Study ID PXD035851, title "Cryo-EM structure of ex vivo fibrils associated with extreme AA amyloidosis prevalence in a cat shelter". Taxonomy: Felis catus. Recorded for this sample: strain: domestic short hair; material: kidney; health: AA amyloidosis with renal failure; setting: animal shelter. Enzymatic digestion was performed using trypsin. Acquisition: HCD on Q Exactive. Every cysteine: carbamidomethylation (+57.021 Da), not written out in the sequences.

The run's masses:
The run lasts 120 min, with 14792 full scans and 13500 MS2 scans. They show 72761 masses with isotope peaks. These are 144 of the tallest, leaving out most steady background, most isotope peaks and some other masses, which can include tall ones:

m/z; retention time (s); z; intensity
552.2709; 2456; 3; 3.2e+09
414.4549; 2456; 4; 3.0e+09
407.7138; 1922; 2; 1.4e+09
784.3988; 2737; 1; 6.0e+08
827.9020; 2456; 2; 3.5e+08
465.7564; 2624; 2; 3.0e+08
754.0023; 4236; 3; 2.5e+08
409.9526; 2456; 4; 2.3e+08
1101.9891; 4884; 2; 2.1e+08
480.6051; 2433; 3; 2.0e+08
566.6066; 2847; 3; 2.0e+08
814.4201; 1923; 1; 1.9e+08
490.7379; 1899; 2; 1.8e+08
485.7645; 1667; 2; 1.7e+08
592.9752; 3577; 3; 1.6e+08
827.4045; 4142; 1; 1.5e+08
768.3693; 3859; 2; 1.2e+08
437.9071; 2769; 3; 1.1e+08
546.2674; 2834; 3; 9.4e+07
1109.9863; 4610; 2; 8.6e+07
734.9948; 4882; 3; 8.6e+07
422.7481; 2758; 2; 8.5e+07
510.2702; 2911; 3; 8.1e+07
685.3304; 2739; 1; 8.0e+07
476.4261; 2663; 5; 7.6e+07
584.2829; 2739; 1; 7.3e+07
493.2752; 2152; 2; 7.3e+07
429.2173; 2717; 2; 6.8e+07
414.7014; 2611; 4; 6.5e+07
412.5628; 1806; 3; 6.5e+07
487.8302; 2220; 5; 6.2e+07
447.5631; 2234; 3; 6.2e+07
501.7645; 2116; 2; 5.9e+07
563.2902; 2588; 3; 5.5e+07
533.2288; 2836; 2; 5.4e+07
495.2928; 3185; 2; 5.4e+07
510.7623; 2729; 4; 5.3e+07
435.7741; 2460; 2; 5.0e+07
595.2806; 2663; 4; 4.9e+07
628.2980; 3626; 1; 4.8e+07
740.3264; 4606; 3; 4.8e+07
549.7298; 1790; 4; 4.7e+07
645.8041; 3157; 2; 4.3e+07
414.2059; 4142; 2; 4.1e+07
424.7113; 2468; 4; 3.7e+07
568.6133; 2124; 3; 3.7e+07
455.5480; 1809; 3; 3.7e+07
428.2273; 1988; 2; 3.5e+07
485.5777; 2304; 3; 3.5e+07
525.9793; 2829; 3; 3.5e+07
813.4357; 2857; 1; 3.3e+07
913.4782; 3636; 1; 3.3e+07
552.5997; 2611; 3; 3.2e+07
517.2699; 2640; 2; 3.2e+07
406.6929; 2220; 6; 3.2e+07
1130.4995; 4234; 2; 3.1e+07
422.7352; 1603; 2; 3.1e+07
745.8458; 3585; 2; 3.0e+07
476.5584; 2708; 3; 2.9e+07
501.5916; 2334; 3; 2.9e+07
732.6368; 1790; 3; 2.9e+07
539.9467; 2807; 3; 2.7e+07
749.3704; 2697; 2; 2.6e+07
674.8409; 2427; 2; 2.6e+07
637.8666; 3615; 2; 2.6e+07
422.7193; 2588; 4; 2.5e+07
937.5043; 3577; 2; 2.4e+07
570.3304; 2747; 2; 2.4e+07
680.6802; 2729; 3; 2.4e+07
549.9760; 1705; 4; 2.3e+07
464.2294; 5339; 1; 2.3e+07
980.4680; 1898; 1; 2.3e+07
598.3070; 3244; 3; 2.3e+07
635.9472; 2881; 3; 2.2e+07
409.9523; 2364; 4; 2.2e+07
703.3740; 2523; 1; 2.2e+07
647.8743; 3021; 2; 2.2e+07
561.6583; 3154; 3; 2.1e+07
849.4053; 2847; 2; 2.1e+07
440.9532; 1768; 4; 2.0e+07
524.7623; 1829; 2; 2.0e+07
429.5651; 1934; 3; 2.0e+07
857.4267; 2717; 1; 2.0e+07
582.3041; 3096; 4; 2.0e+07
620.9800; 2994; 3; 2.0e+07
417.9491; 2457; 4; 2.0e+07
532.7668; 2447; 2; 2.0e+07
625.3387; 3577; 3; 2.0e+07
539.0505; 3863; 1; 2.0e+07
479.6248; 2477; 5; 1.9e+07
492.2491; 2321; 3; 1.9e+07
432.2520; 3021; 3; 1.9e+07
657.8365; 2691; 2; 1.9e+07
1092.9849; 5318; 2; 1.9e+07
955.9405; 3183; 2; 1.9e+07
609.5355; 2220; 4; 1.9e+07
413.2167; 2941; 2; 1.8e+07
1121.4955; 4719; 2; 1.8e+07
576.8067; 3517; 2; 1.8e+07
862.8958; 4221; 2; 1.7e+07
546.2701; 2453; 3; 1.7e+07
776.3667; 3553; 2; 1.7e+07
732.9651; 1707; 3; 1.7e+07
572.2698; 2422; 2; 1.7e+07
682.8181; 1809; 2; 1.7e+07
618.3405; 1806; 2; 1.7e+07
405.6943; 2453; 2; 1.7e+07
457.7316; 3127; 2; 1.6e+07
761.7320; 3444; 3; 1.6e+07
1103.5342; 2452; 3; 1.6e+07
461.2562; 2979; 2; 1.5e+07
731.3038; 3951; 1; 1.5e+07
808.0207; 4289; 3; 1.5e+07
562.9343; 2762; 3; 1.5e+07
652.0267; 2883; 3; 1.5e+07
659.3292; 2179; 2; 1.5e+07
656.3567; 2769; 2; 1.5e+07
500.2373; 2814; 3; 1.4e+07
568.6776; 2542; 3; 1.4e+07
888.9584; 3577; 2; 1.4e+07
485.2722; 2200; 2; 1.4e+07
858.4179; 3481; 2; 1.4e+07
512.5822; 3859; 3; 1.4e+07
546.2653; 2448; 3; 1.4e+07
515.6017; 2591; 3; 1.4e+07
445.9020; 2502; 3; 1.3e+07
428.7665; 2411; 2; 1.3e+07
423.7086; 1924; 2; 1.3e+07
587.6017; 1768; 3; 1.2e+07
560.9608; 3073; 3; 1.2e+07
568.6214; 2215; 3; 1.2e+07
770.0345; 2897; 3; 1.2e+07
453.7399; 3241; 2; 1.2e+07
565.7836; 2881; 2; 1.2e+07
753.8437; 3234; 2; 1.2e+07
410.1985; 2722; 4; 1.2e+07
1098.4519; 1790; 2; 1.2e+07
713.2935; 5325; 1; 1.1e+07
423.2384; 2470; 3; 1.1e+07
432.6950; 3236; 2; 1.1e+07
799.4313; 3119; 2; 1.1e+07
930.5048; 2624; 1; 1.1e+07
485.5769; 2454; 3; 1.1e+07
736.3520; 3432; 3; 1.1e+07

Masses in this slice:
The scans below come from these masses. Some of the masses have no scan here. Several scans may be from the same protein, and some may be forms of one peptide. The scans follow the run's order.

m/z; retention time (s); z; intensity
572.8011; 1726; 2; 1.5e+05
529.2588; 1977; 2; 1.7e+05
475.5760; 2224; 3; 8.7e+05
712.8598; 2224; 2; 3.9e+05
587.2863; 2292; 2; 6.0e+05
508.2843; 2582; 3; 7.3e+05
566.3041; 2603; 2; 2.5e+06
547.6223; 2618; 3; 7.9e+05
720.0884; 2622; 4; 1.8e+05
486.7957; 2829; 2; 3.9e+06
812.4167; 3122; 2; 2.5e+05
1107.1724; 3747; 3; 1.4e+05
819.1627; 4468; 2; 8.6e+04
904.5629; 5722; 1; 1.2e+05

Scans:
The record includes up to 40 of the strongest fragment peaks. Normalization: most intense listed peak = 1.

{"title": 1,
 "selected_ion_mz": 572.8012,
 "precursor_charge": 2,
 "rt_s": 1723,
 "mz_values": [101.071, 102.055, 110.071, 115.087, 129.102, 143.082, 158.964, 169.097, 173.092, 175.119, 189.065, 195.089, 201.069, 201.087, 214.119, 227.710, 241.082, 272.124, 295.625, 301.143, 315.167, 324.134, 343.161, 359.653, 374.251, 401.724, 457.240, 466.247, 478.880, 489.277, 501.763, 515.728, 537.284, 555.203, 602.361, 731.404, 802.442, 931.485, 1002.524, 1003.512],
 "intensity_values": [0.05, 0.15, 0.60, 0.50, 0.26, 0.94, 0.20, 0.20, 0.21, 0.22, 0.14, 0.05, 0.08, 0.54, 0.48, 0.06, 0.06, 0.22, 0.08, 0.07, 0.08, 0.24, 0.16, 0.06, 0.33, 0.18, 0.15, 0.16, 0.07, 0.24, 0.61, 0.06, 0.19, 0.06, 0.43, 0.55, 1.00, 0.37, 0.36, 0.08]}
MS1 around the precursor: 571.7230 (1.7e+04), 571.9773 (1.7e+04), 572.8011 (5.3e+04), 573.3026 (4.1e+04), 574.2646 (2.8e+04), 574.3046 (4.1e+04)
Ion assignments:
y1 175.12
y3 374.25
y4 489.28
y5 602.36
y6 731.40
y7 802.44
y7(2+) 401.72
y8 931.49
y8(2+) 466.25
y9 1002.52
y9(2+) 501.76
y10(2+) 537.28
b2 143.08
b3 214.12
b4 343.16
y8-18(2+) 457.24
a2 115.09
a4 315.17
int AE-28 173.09
int AE 201.09
int AAE 272.12
E immonium 102.06
ID: AAAEAELDKAR
Conf.: confident, 99%
From: Laminin subunit alpha 5 (LAMA5, A0ABI7WFL7)

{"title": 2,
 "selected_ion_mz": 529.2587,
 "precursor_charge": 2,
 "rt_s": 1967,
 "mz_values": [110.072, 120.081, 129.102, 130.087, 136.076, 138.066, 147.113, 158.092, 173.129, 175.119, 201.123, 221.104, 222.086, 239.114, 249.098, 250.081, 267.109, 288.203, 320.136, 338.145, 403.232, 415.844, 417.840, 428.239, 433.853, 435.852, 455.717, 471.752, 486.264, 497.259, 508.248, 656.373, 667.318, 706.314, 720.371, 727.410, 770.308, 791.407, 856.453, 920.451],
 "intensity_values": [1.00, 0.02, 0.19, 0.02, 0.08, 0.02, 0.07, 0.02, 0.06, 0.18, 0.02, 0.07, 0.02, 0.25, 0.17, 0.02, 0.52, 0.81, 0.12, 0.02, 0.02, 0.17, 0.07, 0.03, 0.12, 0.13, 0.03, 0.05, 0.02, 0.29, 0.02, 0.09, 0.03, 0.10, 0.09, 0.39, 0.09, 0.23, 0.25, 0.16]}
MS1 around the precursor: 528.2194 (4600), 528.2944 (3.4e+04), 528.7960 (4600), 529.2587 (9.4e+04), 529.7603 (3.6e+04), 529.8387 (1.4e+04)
Ion assignments:
y1 175.12
y2 288.20
y3 403.23
y6 720.37
y7 791.41
y8 920.45
b2 267.11
b3 338.15
b5 508.25
b7 770.31
y1-17 158.09
y4-64 486.26
y6-64 656.37
y7-64 727.41
y8-64 856.45
b2-18 249.10
b3-18 320.14
b7-64 706.31
a2 239.11
parent-64(2+) 497.26
H immonium 110.07
ID: HEAGLM(ox)DLR
Conf.: confident, 99%
From: Laminin subunit alpha 5 (LAMA5, A0ABI7WFL7)

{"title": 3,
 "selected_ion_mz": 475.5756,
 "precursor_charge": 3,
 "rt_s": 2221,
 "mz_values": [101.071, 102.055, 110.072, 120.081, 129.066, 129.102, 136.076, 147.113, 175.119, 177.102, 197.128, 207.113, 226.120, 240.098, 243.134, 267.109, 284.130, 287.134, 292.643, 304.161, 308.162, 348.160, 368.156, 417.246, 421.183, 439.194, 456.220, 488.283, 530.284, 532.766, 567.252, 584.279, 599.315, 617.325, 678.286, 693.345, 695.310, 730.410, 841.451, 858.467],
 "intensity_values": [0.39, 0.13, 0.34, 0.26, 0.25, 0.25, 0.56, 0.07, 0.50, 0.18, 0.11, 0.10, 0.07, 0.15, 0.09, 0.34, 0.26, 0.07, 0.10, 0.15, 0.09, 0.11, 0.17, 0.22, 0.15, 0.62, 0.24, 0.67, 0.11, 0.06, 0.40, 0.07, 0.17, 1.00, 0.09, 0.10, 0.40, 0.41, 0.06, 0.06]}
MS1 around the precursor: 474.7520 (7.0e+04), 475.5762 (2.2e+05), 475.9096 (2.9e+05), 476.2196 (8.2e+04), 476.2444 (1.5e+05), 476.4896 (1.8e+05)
Ion assignments:
y1 175.12
y2 304.16
y3 417.25
y4 488.28
y5 617.33
y6 730.41
y7 858.47
b2 267.11
b3 368.16
b4 439.19
b5 567.25
b5(2+) 284.13
b6 695.31
b6(2+) 348.16
y2-17 287.13
y5-18 599.32
b4-18 421.18
b6-17 678.29
int LE 243.13
Q immonium 101.07
E immonium 102.06
H immonium 110.07
ID: HETAQQLEALER
Conf.: confident, 99%
From: Laminin subunit alpha 5 (LAMA5, A0ABI7WFL7)

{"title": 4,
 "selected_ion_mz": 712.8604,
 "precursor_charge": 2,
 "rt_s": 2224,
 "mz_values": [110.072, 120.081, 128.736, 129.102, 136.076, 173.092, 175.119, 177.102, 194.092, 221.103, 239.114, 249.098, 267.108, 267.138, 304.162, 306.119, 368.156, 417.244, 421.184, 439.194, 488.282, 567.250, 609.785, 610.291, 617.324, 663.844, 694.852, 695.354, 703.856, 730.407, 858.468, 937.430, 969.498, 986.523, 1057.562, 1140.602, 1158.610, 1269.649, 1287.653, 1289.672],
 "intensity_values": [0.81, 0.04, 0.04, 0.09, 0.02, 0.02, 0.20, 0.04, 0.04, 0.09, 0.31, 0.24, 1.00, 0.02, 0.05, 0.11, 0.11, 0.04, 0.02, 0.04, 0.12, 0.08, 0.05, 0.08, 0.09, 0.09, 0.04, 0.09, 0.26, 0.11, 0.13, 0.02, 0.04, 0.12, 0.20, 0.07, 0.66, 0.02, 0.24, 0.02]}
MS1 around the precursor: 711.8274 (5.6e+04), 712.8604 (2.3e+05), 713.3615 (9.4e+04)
The same neutral mass as scan 3, at another charge and at about the same time. Recurring here: that scan's b5, y1, y2, y3, y4, y5, y6 and y7.
Ion assignments:
y1 175.12
y2 304.16
y3 417.24
y4 488.28
y5 617.32
y6 730.41
y7 858.47
y8 986.52
y9 1057.56
y10 1158.61
y11 1287.65
b2 267.11
b3 368.16
b4 439.19
b5 567.25
b8 937.43
y8-17 969.50
y10-18 1140.60
y11-18 1269.65
b2-18 249.10
b4-18 421.18
a2 239.11
parent-18(2+) 703.86
int TA 173.09
H immonium 110.07
ID: HETAQQLEALER
Conf.: confident, 99%
From: Laminin subunit alpha 5 (LAMA5, A0ABI7WFL7)

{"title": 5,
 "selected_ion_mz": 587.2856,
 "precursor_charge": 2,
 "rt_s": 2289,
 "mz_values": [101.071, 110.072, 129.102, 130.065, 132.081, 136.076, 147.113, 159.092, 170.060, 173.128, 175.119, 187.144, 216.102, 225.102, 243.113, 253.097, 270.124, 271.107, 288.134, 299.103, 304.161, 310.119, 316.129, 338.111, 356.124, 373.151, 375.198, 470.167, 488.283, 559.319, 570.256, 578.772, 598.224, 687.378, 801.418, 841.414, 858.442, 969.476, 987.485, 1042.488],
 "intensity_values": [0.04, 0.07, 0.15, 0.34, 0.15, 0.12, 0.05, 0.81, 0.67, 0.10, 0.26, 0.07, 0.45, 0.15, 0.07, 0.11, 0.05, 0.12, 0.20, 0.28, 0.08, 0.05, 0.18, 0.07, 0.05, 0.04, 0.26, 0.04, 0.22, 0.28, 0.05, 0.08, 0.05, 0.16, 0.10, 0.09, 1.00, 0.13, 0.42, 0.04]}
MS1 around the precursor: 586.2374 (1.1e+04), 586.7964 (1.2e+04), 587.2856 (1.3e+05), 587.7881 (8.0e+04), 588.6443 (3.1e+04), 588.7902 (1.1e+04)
Ion assignments:
y1 175.12
y2 304.16
y3 375.20
y4 488.28
y5 559.32
y6 687.38
y7 801.42
y8 858.44
y9 987.49
b2 316.13
b3 373.15
y8-17 841.41
y9-18 969.48
b4-17 470.17
b5-17 598.22
a2 288.13
parent-17(2+) 578.77
Q immonium 101.07
W immonium 159.09
ID: WEGNQALAER
Conf.: confident, 99%
From: Laminin subunit alpha 5 (LAMA5, A0ABI7WFL7)

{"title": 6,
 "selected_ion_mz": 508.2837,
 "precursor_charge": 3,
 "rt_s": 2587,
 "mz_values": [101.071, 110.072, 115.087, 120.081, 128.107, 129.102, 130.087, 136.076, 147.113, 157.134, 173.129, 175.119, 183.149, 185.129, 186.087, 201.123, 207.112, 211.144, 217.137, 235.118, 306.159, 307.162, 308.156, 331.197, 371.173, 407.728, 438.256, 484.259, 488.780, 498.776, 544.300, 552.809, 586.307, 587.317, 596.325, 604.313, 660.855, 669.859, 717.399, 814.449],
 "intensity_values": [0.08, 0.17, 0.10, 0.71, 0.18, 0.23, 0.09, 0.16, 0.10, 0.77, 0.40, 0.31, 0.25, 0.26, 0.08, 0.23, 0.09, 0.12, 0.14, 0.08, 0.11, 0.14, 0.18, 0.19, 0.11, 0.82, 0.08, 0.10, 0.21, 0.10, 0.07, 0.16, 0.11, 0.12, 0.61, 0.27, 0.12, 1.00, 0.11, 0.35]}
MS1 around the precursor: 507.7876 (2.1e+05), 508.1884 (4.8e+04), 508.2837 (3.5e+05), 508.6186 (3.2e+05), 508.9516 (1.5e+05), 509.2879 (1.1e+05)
Ion assignments:
y1 175.12
y8(2+) 438.26
y9(2+) 488.78
y10(2+) 552.81
y11(2+) 596.33
y12(2+) 669.86
b2 185.13
y10-17(2+) 544.30
y11-18(2+) 587.32
y12-18(2+) 660.86
y13-18(2+) 717.40
a2 157.13
int SL-28 173.13
int SL 201.12
Q immonium 101.07
F immonium 120.08
ID: ALFSQTSSAVSLRR
Conf.: probable, 90%
From: Laminin subunit alpha 5 (LAMA5, A0ABI7WFL7)

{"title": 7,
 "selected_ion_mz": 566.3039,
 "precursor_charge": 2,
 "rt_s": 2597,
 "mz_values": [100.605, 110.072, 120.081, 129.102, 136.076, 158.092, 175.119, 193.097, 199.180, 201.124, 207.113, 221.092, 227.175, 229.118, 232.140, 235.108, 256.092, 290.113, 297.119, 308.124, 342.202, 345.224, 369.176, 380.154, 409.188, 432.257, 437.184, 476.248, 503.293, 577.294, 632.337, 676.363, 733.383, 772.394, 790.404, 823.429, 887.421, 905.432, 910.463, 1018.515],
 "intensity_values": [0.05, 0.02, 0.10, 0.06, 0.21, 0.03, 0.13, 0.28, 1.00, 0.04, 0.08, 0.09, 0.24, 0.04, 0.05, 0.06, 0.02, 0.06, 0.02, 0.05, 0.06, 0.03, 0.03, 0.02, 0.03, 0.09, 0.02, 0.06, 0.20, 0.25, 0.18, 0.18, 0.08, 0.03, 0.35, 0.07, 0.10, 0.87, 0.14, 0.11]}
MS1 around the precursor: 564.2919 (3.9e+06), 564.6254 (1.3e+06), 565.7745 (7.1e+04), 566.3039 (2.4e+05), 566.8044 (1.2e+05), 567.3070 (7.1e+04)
Ion assignments:
y1 175.12
y2 232.14
y3 345.22
y4 432.26
y5 503.29
y6 632.34
y7 733.38
y8 790.40
y9 905.43
y10 1018.52
b2 227.18
b3 342.20
y1-17 158.09
y8-18 772.39
y9-18 887.42
a2 199.18
int SL 201.12
int LD 229.12
ID: LLDGTEASLGR
Conf.: confident, 99%
From: Laminin subunit alpha 5 (LAMA5, A0ABI7WFL7)

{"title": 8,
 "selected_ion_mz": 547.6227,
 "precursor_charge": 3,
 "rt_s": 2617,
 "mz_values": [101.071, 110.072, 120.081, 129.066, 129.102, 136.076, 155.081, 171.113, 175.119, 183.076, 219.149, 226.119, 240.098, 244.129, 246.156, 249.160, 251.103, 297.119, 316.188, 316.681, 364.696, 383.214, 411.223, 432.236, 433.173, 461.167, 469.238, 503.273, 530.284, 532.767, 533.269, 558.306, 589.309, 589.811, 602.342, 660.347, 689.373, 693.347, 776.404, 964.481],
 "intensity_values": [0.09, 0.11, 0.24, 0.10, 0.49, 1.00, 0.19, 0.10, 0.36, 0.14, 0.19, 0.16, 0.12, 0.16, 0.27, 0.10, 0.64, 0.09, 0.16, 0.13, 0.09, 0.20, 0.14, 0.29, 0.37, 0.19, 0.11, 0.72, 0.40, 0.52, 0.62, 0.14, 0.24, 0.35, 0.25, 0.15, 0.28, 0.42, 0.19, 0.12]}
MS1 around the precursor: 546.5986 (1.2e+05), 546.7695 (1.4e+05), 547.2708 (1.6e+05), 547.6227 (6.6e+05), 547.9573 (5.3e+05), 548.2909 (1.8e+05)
Ion assignments:
y1 175.12
y2 246.16
y3 432.24
y4 503.27
y5 602.34
y6 689.37
y7 776.40
y9 964.48
y10-18(2+) 530.28
b2-17 240.10
b6-17 660.35
a1 101.07
H immonium 110.07
ID: QQLHGISTSSVAWAR
Conf.: confident, 99%
From: Laminin subunit alpha 5 (LAMA5, A0ABI7WFL7)

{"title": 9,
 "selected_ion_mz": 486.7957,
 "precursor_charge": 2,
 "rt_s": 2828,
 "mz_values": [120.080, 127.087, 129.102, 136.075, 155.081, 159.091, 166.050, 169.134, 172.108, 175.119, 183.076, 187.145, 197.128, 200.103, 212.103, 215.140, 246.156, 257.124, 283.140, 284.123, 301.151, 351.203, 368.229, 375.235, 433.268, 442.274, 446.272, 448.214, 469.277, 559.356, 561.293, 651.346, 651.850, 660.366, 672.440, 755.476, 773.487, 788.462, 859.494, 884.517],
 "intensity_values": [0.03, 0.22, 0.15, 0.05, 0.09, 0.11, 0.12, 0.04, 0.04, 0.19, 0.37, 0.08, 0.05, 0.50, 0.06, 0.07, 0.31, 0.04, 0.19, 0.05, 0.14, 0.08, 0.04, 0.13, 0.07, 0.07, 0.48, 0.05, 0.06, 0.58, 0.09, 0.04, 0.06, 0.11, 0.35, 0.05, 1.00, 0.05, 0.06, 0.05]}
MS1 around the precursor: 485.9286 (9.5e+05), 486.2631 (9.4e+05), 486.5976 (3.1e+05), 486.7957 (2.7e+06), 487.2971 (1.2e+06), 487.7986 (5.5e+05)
Ion assignments:
y1 175.12
y3 375.24
y4 446.27
y5 559.36
y6 672.44
y7 773.49
b2 200.10
b3 301.15
y7-18 755.48
y8-17 884.52
y8-18(2+) 442.27
b2-17 183.08
b3-18 283.14
b3-17 284.12
a2 172.11
int TL-28 187.15
int TL-18 197.13
int TL 215.14
ID: AQTLLASIR
Conf.: confident, 99%
From: Laminin subunit alpha 5 (LAMA5, A0ABI7WFL7)
Probably co-isolated: GPGGAWAAKVISDAR, charge 3, m/z 485.93; its peaks: b2 155.08, b3 212.10, y2 246.16, y4 448.21, y6 660.37, y7 788.46, y8 859.49

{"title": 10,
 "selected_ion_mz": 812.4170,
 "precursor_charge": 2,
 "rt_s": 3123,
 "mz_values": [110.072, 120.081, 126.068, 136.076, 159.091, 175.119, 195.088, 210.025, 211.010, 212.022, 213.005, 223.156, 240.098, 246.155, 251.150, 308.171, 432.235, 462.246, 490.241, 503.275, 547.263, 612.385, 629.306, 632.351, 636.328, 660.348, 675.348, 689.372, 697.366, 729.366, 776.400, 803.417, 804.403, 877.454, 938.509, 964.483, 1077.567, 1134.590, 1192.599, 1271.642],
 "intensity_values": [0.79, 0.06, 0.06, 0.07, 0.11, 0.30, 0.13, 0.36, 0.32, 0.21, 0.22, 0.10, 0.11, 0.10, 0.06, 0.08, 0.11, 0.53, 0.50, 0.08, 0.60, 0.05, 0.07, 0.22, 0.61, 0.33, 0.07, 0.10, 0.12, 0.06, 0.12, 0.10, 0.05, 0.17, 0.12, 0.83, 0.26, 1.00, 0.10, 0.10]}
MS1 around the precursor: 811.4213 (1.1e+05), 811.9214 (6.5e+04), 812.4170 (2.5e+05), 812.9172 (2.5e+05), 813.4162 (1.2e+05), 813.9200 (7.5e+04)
Relative to scan 8, this peptide measures about 17.03 Da lighter. Shared peaks include scan 8's y1, y2, y3, y4, y6, y7 and y9.
Ion assignments:
y1 175.12
y2 246.16
y3 432.24
y4 503.28
y6 689.37
y7 776.40
y8 877.45
y9 964.48
y10 1077.57
y11 1134.59
y12 1271.64
y12(2+) 636.33
b2 240.10
b4 490.24
b5 547.26
b6 660.35
b12 1192.60
b7-18 729.37
a4 462.25
a6 632.35
parent-18(2+) 803.42
int HG 195.09
int LH-28 223.16
int LH 251.15
int LHG 308.17
H immonium 110.07
W immonium 159.09
ID: (pyro)-QQLHGISTSSVAWAR
Conf.: confident, 99%
From: Laminin subunit alpha 5 (LAMA5, A0ABI7WFL7)

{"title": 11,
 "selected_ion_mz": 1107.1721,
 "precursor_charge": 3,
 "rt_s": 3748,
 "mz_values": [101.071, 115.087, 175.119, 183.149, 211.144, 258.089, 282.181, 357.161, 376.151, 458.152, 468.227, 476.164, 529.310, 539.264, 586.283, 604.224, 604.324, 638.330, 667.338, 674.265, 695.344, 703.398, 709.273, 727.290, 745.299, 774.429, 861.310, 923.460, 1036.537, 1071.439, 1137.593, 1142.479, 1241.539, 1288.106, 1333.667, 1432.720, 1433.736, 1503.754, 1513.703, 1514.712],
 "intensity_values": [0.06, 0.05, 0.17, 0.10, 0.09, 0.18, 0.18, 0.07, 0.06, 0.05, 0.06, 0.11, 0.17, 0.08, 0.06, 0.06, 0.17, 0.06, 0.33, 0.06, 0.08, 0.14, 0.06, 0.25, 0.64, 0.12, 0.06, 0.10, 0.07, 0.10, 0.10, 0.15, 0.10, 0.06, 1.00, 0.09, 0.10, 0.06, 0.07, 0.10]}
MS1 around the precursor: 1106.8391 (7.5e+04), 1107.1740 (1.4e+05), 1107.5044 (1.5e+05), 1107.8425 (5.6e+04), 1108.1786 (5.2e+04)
Ion assignments:
y1 175.12
y5 604.32
y6 703.40
y7 774.43
y12 1333.67
y12(2+) 667.34
b5 476.16
b7 674.27
b8 745.30
b5-18 458.15
b8-18 727.29
int PL-28 183.15
int PL 211.14
int PC 258.09
int PLA 282.18
int PCV 357.16
int PCPL 468.23
int PCPLA 539.26
int PCVSC 604.22
int PCPLAV 638.33
ID: SGSEDPTAPCVSCPCPLAVPSNNFAVGCVLR selected as M+1
Conf.: probable, 90%
From: Laminin subunit alpha 5 (LAMA5, A0ABI7WFL7)

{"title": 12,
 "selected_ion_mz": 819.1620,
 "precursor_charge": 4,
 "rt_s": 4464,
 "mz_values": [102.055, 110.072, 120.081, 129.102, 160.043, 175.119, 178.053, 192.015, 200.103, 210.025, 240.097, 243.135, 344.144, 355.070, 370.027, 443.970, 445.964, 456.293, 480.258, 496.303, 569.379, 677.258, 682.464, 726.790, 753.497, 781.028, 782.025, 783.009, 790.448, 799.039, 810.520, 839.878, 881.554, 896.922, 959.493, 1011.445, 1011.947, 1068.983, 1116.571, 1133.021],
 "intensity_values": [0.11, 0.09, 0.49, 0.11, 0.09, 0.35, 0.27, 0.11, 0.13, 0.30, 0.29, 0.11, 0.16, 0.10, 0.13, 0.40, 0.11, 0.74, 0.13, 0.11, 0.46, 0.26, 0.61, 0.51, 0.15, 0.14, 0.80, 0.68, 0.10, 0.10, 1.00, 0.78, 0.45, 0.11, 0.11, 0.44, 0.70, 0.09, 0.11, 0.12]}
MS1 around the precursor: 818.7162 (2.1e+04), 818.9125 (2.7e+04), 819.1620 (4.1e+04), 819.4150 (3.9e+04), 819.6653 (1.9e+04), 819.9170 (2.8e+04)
Ion assignments:
y1 175.12
y4 456.29
y5 569.38
y6 682.46
y7 753.50
y8 810.52
y9 881.55
b11(2+) 677.26
b12(2+) 726.79
b14(2+) 839.88
b17(2+) 1011.45
a2 129.10
int QA 200.10
int LE 243.14
int LDD 344.14
E immonium 102.06
H immonium 110.07
b17(2+) M+1 1011.95
ID: GVHCEVCDHCVVLLLDDLEQAGALLPAIR selected as M+1
Conf.: probable, 90%
From: Laminin subunit alpha 5 (LAMA5, A0ABI7WFL7)

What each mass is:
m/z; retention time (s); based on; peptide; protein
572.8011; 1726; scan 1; AAAEAELDKAR; LAMA5
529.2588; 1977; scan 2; HEAGLM(ox)DLR; LAMA5
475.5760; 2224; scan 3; HETAQQLEALER; LAMA5
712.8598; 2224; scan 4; HETAQQLEALER; LAMA5
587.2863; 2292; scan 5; WEGNQALAER; LAMA5
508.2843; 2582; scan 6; ALFSQTSSAVSLRR; LAMA5
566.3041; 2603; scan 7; LLDGTEASLGR; LAMA5
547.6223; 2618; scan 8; QQLHGISTSSVAWAR; LAMA5
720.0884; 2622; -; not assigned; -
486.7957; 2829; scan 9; AQTLLASIR; LAMA5
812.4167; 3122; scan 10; (pyro)-QQLHGISTSSVAWAR; LAMA5
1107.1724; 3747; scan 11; SGSEDPTAPCVSCPCPLAVPSNNFAVGCVLR selected as M+1; LAMA5
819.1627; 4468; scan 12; GVHCEVCDHCVVLLLDDLEQAGALLPAIR selected as M+1; LAMA5
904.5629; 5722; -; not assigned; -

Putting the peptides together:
- Scans 1, 2, 3, 4, 5, 6, 7, 8, 9, 10, 11 and 12: 10 peptides of Laminin subunit alpha 5 (LAMA5, A0ABI7WFL7). These scans cover residues 1792-1805, 1897-1927, 2157-2200, 2223-2234, 2260-2279, 2332-2342, 2356-2365 and 2373-2381 of its 3698 residues.